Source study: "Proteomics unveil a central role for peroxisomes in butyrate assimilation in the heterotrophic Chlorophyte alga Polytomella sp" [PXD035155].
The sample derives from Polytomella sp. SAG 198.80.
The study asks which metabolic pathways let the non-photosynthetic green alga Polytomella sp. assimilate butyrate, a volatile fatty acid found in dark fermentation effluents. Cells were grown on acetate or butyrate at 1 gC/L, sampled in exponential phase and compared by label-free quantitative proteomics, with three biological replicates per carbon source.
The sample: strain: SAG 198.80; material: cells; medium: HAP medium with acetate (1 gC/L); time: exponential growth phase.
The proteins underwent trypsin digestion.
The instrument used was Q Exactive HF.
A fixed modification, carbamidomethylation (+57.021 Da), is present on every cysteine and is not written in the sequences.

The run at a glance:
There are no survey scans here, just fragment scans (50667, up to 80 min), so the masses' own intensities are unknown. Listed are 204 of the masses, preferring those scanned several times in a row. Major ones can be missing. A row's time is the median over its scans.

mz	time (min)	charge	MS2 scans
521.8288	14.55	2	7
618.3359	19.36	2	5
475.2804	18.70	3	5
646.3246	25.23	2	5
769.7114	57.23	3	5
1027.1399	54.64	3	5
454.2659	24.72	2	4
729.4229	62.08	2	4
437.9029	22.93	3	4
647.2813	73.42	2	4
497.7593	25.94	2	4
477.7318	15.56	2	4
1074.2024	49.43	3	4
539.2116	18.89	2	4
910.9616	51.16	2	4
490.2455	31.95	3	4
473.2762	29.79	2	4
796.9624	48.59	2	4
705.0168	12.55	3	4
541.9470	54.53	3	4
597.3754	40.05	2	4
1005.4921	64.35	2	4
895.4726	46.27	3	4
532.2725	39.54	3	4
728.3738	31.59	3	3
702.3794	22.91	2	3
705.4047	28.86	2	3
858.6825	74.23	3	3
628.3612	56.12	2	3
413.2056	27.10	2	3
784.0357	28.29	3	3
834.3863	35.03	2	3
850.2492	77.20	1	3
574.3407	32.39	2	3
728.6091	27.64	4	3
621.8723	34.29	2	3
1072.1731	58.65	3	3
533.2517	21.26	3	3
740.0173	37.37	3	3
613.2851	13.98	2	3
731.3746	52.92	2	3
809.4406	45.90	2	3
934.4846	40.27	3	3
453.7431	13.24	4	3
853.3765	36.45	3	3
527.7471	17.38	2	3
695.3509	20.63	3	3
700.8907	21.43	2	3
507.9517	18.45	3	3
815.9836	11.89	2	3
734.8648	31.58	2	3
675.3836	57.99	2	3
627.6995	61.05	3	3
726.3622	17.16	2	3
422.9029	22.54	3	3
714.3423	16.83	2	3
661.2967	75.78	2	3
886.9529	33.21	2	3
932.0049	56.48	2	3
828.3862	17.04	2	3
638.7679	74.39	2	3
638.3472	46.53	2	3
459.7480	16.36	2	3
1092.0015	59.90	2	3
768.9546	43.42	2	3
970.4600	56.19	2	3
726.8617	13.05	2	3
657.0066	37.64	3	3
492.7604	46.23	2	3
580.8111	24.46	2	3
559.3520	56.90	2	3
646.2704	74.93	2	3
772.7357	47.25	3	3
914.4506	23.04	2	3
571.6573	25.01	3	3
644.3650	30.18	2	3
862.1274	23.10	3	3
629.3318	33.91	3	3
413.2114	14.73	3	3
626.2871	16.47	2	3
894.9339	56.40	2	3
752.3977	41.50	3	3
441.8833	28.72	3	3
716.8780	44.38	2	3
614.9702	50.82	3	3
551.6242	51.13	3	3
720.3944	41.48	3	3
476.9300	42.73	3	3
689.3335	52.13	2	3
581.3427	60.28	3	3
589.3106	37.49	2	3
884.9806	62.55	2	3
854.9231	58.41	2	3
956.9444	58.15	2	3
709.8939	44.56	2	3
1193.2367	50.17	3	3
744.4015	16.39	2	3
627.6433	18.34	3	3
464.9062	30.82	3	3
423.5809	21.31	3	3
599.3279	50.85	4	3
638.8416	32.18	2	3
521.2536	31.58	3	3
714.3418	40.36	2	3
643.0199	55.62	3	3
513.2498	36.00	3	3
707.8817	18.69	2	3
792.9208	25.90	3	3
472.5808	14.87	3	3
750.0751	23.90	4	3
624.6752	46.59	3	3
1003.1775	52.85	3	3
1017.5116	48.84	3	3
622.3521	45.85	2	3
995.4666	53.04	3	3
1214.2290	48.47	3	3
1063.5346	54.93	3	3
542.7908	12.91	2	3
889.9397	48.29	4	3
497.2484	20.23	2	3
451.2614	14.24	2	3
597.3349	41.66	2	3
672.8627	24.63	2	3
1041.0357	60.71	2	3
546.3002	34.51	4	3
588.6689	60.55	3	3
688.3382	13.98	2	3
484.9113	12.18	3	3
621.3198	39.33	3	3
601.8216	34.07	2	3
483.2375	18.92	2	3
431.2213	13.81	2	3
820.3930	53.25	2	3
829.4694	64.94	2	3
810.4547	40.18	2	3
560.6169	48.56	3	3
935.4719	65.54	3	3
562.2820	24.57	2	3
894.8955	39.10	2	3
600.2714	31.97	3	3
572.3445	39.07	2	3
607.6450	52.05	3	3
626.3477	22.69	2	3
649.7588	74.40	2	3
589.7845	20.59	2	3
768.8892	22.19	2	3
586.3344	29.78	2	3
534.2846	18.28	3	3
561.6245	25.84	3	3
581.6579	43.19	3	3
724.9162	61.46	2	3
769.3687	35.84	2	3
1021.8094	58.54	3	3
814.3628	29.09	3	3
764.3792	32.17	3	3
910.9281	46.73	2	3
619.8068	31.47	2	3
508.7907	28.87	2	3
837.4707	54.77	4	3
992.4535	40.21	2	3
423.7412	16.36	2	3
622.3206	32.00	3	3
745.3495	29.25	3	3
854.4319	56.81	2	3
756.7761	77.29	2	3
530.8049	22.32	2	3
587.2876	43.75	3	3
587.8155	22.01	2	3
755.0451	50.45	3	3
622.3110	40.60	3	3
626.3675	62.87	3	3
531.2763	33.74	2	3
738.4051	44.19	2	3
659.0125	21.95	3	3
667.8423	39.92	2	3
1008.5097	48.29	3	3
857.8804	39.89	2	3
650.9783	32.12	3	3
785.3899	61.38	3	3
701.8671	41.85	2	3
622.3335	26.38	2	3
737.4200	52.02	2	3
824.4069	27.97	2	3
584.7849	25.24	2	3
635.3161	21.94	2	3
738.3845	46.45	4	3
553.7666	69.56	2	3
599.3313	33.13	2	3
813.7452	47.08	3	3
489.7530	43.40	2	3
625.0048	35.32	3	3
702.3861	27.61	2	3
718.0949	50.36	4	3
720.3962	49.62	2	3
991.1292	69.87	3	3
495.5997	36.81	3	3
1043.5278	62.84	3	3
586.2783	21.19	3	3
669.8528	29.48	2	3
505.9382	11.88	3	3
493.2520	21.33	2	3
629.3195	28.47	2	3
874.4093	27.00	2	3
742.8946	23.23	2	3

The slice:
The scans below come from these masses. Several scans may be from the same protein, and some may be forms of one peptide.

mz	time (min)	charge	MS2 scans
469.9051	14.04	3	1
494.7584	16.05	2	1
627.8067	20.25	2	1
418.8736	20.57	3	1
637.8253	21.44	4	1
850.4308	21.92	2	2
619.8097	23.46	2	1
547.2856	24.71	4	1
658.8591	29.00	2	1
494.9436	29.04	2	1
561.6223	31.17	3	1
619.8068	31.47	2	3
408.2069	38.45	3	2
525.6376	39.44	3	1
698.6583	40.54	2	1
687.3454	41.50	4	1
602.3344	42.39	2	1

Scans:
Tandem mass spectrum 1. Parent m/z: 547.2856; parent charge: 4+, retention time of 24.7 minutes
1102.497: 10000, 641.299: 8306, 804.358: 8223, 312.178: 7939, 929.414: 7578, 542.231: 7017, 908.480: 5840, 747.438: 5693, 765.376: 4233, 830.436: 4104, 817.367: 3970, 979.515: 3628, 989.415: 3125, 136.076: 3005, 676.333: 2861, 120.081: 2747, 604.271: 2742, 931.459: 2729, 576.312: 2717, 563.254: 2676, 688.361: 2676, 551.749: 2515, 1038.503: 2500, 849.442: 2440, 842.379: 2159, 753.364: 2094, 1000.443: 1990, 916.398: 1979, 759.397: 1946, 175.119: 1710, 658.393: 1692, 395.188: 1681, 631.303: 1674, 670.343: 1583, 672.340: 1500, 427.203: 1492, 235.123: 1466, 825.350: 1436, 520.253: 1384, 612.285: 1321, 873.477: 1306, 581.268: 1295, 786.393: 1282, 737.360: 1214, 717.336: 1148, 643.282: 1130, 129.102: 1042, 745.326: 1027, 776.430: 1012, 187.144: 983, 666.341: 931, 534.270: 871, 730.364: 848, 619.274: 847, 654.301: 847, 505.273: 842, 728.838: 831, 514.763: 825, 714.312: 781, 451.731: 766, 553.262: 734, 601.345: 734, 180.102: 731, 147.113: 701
Sequence: no peptide assigned
Several fragments fit a peptide of similar m/z: LM(ox)QAHGYIGDFEYVDDHR [z=4] - y1 175.119, y2 312.178, y3 427.203, y4 542.231, y5 641.299, b6 654.301, y6 804.358, b7 817.367, b10 1102.497

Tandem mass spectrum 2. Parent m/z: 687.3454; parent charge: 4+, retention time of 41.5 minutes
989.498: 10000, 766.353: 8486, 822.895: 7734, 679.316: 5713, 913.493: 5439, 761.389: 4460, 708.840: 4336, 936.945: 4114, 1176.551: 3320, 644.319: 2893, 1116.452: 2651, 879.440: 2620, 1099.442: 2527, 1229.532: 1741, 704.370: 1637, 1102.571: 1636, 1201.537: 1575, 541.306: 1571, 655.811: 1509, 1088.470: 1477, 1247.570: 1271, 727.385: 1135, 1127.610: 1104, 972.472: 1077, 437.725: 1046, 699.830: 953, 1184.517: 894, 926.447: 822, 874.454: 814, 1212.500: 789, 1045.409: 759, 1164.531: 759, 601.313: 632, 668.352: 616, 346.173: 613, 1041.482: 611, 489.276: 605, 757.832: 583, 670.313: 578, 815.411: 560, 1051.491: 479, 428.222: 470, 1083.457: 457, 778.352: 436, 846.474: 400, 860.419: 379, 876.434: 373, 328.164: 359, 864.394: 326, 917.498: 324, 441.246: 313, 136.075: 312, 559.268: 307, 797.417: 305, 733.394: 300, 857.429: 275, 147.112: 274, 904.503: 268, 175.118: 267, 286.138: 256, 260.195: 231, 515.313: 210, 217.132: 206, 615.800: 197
Sequence: RAAELYGLDILDEGIQDNRDNVTR
Conf.: very high
Annotated peaks:
175.118: y1
489.276: y4
437.725: y7^2+
559.268: y9^2+
644.319: y11^2+
708.840: y12^2+
766.353: y13^2+
822.895: y14^2+
936.945: y16^2+
428.222: b4
541.306: b5
704.370: b6
761.389: b7
989.498: b9
699.830: y12-18^2+
972.472: b9-17
733.394: a7
286.138: int GLD
136.075: Y immonium

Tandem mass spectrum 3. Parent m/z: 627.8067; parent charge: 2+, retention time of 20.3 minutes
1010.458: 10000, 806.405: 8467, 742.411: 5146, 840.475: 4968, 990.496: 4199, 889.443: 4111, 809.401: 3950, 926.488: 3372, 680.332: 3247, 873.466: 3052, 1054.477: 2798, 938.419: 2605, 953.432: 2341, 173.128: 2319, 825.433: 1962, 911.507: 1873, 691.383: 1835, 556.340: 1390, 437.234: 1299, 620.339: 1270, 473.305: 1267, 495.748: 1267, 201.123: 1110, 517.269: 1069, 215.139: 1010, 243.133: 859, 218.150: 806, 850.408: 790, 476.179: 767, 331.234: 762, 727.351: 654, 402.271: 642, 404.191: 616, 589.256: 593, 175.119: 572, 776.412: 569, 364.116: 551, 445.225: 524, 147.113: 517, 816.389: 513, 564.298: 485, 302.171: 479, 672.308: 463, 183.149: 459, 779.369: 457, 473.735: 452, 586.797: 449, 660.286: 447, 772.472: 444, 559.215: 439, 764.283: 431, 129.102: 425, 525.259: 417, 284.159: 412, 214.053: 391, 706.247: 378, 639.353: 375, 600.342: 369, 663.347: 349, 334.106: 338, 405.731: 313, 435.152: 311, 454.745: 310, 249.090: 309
Sequence: SLTM(ox)DAM(ox)AALAK
Conf.: very high
Annotated peaks:
147.113: y1
218.150: y2
331.234: y3
402.271: y4
473.305: y5
620.339: y6
691.383: y7
806.405: y8
201.123: b2
302.171: b3
129.102: y1-18
556.340: y6-64
742.411: y8-64
889.443: y9-64
990.496: y10-64
284.159: b3-18
173.128: a2
334.106: int M(ox)DA
364.116: int TM(ox)D
435.152: int TM(ox)DA

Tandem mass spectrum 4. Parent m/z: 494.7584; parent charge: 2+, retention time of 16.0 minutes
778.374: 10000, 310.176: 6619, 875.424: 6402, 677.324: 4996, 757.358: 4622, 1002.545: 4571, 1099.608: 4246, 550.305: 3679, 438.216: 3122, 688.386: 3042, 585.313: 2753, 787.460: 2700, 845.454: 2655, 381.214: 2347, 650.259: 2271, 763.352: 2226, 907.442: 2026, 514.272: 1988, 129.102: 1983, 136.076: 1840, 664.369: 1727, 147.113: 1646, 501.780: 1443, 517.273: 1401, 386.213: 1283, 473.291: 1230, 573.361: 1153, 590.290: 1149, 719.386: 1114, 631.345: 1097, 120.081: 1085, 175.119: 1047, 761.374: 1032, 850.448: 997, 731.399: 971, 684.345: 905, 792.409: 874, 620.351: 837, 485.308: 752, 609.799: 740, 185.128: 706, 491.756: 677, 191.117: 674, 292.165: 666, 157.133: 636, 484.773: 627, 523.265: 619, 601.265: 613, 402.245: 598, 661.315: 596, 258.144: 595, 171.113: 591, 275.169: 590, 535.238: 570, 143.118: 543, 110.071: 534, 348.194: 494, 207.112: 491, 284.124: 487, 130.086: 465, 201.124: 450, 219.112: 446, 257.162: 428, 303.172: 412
Sequence: LPTSWEQK
Conf.: very high
Annotated peaks:
147.113: y1
275.169: y2
590.290: y4
677.324: y5
778.374: y6
875.424: y7
438.216: y7^2+
129.102: y1-18
130.086: y1-17
257.162: y2-18
258.144: y2-17
381.214: b4-18
601.265: int PTSWE

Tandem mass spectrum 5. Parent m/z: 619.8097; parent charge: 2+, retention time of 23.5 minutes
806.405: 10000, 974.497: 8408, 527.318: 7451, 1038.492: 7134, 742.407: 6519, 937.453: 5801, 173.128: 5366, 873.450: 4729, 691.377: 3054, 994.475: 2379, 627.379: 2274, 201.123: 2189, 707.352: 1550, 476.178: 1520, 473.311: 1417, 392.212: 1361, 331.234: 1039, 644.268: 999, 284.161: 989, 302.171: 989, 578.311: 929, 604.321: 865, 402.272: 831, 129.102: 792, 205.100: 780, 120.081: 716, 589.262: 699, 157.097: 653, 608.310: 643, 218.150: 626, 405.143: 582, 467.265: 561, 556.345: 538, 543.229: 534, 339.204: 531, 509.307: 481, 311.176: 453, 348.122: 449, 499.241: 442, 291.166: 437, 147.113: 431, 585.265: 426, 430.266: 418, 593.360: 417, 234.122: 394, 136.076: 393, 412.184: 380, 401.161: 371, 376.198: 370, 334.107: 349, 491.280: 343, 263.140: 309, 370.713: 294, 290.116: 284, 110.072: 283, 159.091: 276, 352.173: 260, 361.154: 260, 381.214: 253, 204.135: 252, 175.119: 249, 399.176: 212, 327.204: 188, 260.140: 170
Against scan 3, this peptide measures about 15.99 Da lighter. Recurring here: that scan's b3, y1, y2, y3, y4, y5, y7 and y8.
Sequence: SLTMDAM(ox)AALAK
Conf.: very high
Annotated peaks:
147.113: y1
218.150: y2
331.234: y3
402.272: y4
473.311: y5
691.377: y7
806.405: y8
937.453: y9
1038.492: y10
201.123: b2
302.171: b3
129.102: y1-18
556.345: y6-64
627.379: y7-64
742.407: y8-64
873.450: y9-64
974.497: y10-64
284.161: b3-18
173.128: a2
290.116: int AM(ox)A
327.204: int AALA
334.107: int DAM(ox)
348.122: int TMD
361.154: int AM(ox)AA
405.143: int DAM(ox)A

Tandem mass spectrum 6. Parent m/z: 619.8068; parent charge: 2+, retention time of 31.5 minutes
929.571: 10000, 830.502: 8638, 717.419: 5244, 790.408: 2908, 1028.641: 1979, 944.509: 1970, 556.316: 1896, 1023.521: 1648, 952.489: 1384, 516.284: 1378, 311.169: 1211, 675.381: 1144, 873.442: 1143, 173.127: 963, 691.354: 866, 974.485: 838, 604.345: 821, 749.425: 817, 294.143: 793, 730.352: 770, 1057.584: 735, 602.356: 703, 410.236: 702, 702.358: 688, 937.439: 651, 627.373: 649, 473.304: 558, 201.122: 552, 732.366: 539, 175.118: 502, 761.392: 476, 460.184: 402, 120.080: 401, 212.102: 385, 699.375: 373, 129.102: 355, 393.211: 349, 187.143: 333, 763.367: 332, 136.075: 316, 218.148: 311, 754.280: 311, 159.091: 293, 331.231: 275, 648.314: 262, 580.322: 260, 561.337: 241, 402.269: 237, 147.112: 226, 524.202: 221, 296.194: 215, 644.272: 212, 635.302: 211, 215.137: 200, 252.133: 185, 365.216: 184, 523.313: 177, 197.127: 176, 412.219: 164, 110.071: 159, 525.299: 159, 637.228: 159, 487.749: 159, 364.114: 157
The same precursor as scan 5, but 8 min later. A modification may sit on another residue here, which would move the fragments between the two sites. Recurring here: scan 5's b2, y1, y2, y3, y4, y5 and y9.
Sequence: SLTM(ox)DAMAALAK
Conf.: high
Annotated peaks:
147.112: y1
218.148: y2
331.231: y3
402.269: y4
473.304: y5
604.345: y6
675.381: y7
790.408: y8
937.439: y9
201.122: b2
129.102: y1-18
873.442: y9-64
974.485: y10-64
173.127: a2

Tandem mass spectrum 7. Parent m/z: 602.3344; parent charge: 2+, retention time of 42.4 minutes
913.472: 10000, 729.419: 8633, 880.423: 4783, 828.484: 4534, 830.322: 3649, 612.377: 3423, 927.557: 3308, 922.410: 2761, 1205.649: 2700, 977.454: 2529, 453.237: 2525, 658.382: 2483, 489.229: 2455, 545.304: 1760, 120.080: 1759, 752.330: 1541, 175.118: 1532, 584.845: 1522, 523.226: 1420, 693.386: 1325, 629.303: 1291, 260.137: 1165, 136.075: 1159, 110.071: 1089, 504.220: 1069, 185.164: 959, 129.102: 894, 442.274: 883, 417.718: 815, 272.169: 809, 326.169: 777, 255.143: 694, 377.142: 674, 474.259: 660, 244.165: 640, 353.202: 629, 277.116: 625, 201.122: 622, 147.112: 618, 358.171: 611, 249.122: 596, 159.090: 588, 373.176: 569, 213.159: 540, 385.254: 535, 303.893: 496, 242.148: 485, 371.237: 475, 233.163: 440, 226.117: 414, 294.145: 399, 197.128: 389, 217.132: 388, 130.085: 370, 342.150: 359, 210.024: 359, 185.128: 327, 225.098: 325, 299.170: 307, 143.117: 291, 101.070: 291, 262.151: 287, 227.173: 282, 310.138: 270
Sequence: EFVVALAEAVR
Conf.: very high
Annotated peaks:
175.118: y1
474.259: y4
545.304: y5
658.382: y6
729.419: y7
828.484: y8
927.557: y9
277.116: b2
358.171: b3-18
249.122: a2
120.080: F immonium

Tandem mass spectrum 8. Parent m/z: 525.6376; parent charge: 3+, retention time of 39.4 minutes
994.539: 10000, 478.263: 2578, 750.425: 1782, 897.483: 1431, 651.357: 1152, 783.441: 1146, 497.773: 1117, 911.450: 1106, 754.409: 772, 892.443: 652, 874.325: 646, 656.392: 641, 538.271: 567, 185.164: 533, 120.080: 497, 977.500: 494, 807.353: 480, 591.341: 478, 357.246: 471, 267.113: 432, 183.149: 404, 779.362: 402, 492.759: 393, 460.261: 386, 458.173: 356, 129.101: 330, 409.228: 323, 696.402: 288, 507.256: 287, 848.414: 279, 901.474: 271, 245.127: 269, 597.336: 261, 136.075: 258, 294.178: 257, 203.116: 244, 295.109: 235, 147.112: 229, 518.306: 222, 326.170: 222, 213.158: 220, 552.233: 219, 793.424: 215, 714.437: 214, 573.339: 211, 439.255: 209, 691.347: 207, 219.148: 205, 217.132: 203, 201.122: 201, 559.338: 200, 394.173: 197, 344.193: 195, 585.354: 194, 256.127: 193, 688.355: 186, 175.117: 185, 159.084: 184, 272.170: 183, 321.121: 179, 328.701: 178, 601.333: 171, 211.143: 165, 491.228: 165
Sequence: VLSAPIPFVIEHPR
Conf.: very high
Annotated peaks:
175.117: y1
272.170: y2
409.228: y3
538.271: y4
651.357: y5
750.425: y6
897.483: y7
994.539: y8
497.773: y8^2+
213.158: b2
185.164: a2
183.149: int PI-28
201.122: int LS
211.143: int PI
217.132: int PF-28
245.127: int PF
256.127: int SAP
344.193: int PFV
120.080: F immonium
Probably mixed in: M(ox)FYLPSFK [z=2] - y1 147.112, y2 294.178, b2 295.109, b3 458.173, y4 478.263, y6 754.409, y7 901.474

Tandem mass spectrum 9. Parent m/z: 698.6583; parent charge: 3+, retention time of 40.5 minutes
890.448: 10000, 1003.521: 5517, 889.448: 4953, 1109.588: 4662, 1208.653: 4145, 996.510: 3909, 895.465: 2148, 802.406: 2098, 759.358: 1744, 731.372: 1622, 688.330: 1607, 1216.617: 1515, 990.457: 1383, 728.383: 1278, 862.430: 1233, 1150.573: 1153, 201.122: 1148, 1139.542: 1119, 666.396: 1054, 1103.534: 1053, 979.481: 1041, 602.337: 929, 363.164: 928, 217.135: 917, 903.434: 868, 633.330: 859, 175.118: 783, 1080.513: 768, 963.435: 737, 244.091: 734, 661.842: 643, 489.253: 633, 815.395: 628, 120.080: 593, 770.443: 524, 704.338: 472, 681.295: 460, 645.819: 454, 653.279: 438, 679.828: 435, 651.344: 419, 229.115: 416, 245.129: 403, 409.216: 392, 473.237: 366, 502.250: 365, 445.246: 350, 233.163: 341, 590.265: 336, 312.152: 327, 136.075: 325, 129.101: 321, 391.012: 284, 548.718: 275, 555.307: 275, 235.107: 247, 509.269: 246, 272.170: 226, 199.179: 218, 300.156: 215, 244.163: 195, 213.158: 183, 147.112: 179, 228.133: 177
Sequence: EVTCCQVLISHLEDAYR at M+1
Conf.: high
Annotated peaks:
175.118: y1
409.216: y3
653.279: y5
903.434: y7
1216.617: y10
802.406: y13^2+
229.115: b2
990.457: b8
1103.534: b9
312.152: b3-18
201.122: a2
136.075: Y immonium

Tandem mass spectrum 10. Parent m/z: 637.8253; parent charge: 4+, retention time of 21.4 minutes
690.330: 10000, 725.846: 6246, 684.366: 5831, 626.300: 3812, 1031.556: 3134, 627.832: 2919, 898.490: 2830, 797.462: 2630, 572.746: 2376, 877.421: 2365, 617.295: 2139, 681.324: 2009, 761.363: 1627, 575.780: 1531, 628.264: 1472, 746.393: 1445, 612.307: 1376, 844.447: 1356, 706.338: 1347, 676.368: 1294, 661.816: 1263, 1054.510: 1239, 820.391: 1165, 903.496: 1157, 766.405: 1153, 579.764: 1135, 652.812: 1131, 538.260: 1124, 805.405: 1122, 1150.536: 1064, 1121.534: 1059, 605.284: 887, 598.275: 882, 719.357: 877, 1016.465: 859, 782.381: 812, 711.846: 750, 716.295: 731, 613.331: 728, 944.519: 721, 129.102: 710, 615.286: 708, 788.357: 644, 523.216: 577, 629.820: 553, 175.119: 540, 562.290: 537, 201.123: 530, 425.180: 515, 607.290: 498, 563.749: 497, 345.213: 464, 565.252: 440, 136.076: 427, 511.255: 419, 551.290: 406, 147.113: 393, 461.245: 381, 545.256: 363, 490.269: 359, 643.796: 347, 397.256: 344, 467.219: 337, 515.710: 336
Sequence: LGVHREEVDDTAGAAQTIASEHLK at M+1
Conf.: very high
Annotated peaks:
147.113: y1
397.256: y3
613.331: y5
684.366: y6
797.462: y7
898.490: y8
1150.536: b10
575.780: b10^2+
626.300: b11^2+
661.816: b12^2+
690.330: b13^2+
725.846: b14^2+
761.363: b15^2+
129.102: y1-18
805.405: y16-18^2+
617.295: b11-18^2+
652.812: b12-18^2+
681.324: b13-18^2+
425.180: int ASEH

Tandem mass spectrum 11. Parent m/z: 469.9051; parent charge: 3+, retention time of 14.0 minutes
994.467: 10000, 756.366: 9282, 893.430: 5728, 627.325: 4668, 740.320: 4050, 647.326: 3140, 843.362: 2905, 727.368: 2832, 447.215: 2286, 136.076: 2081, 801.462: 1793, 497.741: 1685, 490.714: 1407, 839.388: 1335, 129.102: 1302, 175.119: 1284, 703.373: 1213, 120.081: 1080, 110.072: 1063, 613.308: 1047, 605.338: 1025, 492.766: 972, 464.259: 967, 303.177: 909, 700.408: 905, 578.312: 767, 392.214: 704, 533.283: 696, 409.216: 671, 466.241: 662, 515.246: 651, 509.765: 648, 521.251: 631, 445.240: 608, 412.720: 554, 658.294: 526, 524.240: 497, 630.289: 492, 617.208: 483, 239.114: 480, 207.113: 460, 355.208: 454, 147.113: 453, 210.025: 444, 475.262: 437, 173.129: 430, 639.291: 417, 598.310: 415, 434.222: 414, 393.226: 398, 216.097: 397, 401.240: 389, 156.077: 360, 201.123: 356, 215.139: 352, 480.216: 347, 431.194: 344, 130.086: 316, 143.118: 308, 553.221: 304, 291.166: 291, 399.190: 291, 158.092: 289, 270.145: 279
Sequence: VNTVTHEYAFAR
Conf.: very high
Annotated peaks:
175.119: y1
393.226: y3
464.259: y4
627.325: y5
756.366: y6
893.430: y7
447.215: y7^2+
994.467: y8
497.741: y8^2+
158.092: y1-17
173.129: int TV-28
201.123: int TV
216.097: int NT
239.114: int TH
110.072: H immonium
120.081: F immonium
136.076: Y immonium

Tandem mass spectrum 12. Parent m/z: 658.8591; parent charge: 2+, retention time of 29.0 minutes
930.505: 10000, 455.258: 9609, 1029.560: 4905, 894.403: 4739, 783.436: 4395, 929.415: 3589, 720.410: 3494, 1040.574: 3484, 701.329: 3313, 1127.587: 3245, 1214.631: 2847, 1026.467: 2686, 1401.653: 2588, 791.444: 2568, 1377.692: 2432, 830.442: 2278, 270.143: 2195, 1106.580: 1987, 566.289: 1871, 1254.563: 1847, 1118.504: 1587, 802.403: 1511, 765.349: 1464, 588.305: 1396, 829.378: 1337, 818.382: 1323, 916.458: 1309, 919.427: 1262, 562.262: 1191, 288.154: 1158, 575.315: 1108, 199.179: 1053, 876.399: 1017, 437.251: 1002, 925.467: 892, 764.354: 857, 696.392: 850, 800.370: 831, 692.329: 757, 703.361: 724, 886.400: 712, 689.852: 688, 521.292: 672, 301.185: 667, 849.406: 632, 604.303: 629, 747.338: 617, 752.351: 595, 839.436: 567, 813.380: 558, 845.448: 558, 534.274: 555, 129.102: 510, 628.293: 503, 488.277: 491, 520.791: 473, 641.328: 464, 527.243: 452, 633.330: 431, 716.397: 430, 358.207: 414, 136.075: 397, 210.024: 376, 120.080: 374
Sequence: TSVVFSLQPGPGK
Conf.: very high
Annotated peaks:
301.185: y3
358.207: y4
455.258: y5
696.392: y7
783.436: y8
930.505: y9
1029.560: y10
288.154: b3
129.102: y1-18
566.289: y6-17
270.143: b3-18
716.397: b7-18
845.448: b8-17
120.080: F immonium

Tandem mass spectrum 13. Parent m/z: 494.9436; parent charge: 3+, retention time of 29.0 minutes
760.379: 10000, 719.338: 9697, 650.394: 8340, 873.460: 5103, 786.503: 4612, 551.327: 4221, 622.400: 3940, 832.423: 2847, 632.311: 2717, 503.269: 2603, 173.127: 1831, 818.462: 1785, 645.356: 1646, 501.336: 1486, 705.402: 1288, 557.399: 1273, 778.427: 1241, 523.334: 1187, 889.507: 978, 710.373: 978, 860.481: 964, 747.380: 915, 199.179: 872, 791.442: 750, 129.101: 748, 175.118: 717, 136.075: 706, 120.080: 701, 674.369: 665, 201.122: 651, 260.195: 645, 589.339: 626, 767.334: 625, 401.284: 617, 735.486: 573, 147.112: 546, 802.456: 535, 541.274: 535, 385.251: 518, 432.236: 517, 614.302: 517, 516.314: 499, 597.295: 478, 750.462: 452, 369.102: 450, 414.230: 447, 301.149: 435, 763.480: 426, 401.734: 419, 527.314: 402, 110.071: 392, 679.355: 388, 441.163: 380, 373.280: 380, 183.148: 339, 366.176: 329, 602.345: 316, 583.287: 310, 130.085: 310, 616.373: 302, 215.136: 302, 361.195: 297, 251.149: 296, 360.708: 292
Sequence: SRPPLVISEAAWR at M+1
Conf.: very high
Annotated peaks:
175.118: y1
361.195: y2
432.236: y3
503.269: y4
632.311: y5
719.338: y6
832.423: y7
551.327: b5
650.394: b6
763.480: b7
614.302: y5-18
645.356: b12-18^2+
523.334: a5
622.400: a6
735.486: a7

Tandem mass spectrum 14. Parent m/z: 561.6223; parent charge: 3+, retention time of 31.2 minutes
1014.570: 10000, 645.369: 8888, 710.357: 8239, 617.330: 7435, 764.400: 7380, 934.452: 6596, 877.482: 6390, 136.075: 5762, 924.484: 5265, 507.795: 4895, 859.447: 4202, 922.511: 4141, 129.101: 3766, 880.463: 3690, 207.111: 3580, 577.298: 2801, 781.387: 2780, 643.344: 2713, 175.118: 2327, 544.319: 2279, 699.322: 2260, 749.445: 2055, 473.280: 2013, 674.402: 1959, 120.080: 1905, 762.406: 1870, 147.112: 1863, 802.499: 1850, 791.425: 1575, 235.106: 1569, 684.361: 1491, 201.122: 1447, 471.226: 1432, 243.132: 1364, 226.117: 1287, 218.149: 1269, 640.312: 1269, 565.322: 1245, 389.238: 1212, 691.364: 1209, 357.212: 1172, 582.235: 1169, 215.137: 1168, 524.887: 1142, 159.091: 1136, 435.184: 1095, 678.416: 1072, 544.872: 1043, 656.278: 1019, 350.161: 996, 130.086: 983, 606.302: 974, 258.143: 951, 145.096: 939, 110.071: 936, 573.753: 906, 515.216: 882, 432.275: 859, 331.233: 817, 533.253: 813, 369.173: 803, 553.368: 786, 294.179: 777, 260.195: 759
Sequence: YAYGVDPDKLETLAK
Conf.: very high
Annotated peaks:
147.112: y1
218.149: y2
331.233: y3
432.275: y4
674.402: y6
802.499: y7
1014.570: y9
507.795: y9^2+
643.344: y12^2+
235.106: b2
129.101: y1-18
130.086: y1-17
201.122: y2-17
207.111: a2
369.173: int GVDP
435.184: int YGVD
136.075: Y immonium
Probably mixed in: DKLFPMLEK [z=2] - b3 357.212, y3 389.238, y5 617.330, y6 764.400, y7 877.482

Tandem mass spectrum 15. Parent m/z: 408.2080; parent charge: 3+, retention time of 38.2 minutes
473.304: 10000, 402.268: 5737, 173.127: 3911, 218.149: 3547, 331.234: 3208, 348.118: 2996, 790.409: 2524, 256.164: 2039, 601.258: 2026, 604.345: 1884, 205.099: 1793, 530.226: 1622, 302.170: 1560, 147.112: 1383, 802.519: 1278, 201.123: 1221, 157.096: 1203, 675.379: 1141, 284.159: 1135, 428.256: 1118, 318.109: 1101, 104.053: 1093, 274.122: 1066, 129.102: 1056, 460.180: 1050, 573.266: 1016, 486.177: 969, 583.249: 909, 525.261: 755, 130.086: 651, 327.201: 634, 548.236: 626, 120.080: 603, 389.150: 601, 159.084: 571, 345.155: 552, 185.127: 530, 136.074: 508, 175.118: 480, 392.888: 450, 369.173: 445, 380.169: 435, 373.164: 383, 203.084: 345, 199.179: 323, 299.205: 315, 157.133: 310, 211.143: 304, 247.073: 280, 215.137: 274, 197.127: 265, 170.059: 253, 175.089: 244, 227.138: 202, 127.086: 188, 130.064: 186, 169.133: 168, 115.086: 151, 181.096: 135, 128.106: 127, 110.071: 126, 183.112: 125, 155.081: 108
Against scan 6, this peptide measures about 16.00 Da lighter. Shared peaks include that scan's y1, y2, y3, y4, y5, y6, y7 and y8.
Sequence: SLTMDAMAALAK
Conf.: very high
Annotated peaks:
147.112: y1
218.149: y2
331.234: y3
402.268: y4
473.304: y5
604.345: y6
675.379: y7
790.409: y8
201.123: b2
302.170: b3
548.236: b5
129.102: y1-18
130.086: y1-17
183.112: b2-18
284.159: b3-18
530.226: b5-18
601.258: b6-18
173.127: a2
157.133: int AL-28
175.089: int AM-28
185.127: int AL
197.127: int LT-18
203.084: int AM
215.137: int LT
247.073: int MD
256.164: int AAL
274.122: int AMA
318.109: int MDA
327.201: int AALA
345.155: int AMAA
348.118: int TMD
389.150: int DAMA
104.053: M immonium

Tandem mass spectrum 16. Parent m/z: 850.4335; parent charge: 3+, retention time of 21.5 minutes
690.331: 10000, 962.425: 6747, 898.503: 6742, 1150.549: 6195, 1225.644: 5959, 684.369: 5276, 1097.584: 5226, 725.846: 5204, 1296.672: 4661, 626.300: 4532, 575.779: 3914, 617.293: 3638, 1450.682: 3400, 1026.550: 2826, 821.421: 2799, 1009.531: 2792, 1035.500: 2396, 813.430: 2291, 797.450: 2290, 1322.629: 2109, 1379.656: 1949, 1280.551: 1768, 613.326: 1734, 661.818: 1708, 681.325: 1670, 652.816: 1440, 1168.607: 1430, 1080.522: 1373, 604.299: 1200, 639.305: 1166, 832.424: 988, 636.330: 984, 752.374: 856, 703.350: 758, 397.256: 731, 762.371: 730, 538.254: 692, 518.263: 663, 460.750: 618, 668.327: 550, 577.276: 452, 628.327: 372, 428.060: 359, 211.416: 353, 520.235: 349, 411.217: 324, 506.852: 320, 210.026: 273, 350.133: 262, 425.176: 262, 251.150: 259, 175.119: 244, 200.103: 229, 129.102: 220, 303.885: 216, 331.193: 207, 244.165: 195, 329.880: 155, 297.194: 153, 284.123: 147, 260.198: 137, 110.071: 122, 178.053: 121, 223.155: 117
Sequence: LGVHREEVDDTAGAAQTIASEHLK at M+2
Conf.: very high
Annotated peaks:
260.198: y2
397.256: y3
613.326: y5
684.369: y6
797.450: y7
898.503: y8
1026.550: y9
1097.584: y10
1225.644: y12
1296.672: y13
821.421: b7
411.217: b7^2+
460.750: b8^2+
518.263: b9^2+
1150.549: b10
575.779: b10^2+
626.300: b11^2+
1322.629: b12
661.818: b12^2+
1379.656: b13
690.331: b13^2+
1450.682: b14
725.846: b14^2+
129.102: y1-18
1009.531: y9-17
617.293: b11-18^2+
652.816: b12-18^2+
681.325: b13-18^2+
752.374: b15-18^2+
200.103: int AQ
223.155: int HL-28
251.150: int HL
425.176: int ASEH
110.071: H immonium

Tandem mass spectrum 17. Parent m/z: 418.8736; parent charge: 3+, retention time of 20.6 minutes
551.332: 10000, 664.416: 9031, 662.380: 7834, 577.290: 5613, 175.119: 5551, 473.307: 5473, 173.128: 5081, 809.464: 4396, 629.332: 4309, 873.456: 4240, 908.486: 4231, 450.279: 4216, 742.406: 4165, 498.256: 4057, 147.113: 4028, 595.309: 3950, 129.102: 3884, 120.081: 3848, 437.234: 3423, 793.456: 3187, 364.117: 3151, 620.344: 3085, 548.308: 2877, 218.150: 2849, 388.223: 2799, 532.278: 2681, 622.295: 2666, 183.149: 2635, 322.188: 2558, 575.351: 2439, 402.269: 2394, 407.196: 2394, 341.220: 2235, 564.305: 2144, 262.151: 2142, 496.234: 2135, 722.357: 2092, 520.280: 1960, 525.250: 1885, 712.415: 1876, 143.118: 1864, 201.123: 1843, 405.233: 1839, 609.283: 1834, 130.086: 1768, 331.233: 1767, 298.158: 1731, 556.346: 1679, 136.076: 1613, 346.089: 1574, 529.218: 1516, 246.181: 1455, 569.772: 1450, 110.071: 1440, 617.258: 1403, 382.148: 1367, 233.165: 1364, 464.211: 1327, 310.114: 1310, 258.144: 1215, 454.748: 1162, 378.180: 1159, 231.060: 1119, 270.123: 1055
Same neutral mass as scan 3, in a different charge state and at about the same time. Recurring here: that scan's b2, y1, y2, y3, y4, y5 and y6.
Sequence: SLTM(ox)DAM(ox)AALAK
Conf.: very high
Annotated peaks:
147.113: y1
218.150: y2
331.233: y3
402.269: y4
473.307: y5
620.344: y6
201.123: b2
129.102: y1-18
130.086: y1-17
556.346: y6-64
742.406: y8-64
617.258: b6-18
173.128: a2

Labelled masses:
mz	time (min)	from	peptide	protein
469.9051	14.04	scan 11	VNTVTHEYAFAR	Uncharacterized protein (A0A7S0YK07)
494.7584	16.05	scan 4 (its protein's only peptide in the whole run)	LPTSWEQK	Coiled-coil domain-containing protein 86 (A0A7S0US43) (rests on one peptide)
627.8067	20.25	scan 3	SLTM(ox)DAM(ox)AALAK	Citrate synthase (A0A6U0X887)
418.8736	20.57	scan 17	SLTM(ox)DAM(ox)AALAK	Citrate synthase (A0A6U0X887)
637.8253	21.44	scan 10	LGVHREEVDDTAGAAQTIASEHLK at M+1	Prephenate dehydratase domain-containing protein (A0A7S0UU47)
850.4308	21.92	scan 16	LGVHREEVDDTAGAAQTIASEHLK at M+2	Prephenate dehydratase domain-containing protein (A0A7S0UU47)
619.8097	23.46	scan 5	SLTMDAM(ox)AALAK	Citrate synthase (A0A6U0X887)
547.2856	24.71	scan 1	unknown	-
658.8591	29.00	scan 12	TSVVFSLQPGPGK	Prephenate dehydratase domain-containing protein (A0A7S0UU47)
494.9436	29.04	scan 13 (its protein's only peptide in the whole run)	SRPPLVISEAAWR at M+1	Nucleoporin Nup54 alpha-helical domain-containing protein (A0A7S0UZX2) (rests on one peptide)
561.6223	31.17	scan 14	YAYGVDPDKLETLAK	Uncharacterized protein (A0A7S0YK07)
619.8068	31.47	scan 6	SLTM(ox)DAMAALAK	Citrate synthase (A0A6U0X887)
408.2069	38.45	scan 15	SLTMDAMAALAK	Citrate synthase (A0A6U0X887)
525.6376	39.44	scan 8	VLSAPIPFVIEHPR	pyruvate decarboxylase (A0A7S0YE52)
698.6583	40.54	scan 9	EVTCCQVLISHLEDAYR at M+1	pyruvate decarboxylase (A0A7S0YE52)
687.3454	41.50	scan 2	RAAELYGLDILDEGIQDNRDNVTR	Prephenate dehydratase domain-containing protein (A0A7S0UU47)
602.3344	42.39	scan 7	EFVVALAEAVR	pyruvate decarboxylase (A0A7S0YE52)

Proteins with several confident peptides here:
- Scans 2, 10, 12 and 16: 3 peptides of Prephenate dehydratase domain-containing protein (PPAR00522_LOCUS5723, A0A7S0UU47, Polytomella parva). These scans cover residues 221-244, 253-276 and 298-310 of its 427 residues.
- Scans 7, 8 and 9: 3 peptides of pyruvate decarboxylase (PPAR00522_LOCUS7740, A0A7S0YE52, Polytomella parva). These scans cover residues 133-149, 184-197 and 528-538 of its 577 residues.
- Scans 11 and 14: 2 peptides of Uncharacterized protein (PPAR00522_LOCUS14745, A0A7S0YK07, Polytomella parva). These scans cover residues 132-146 and 156-167 of its 310 residues.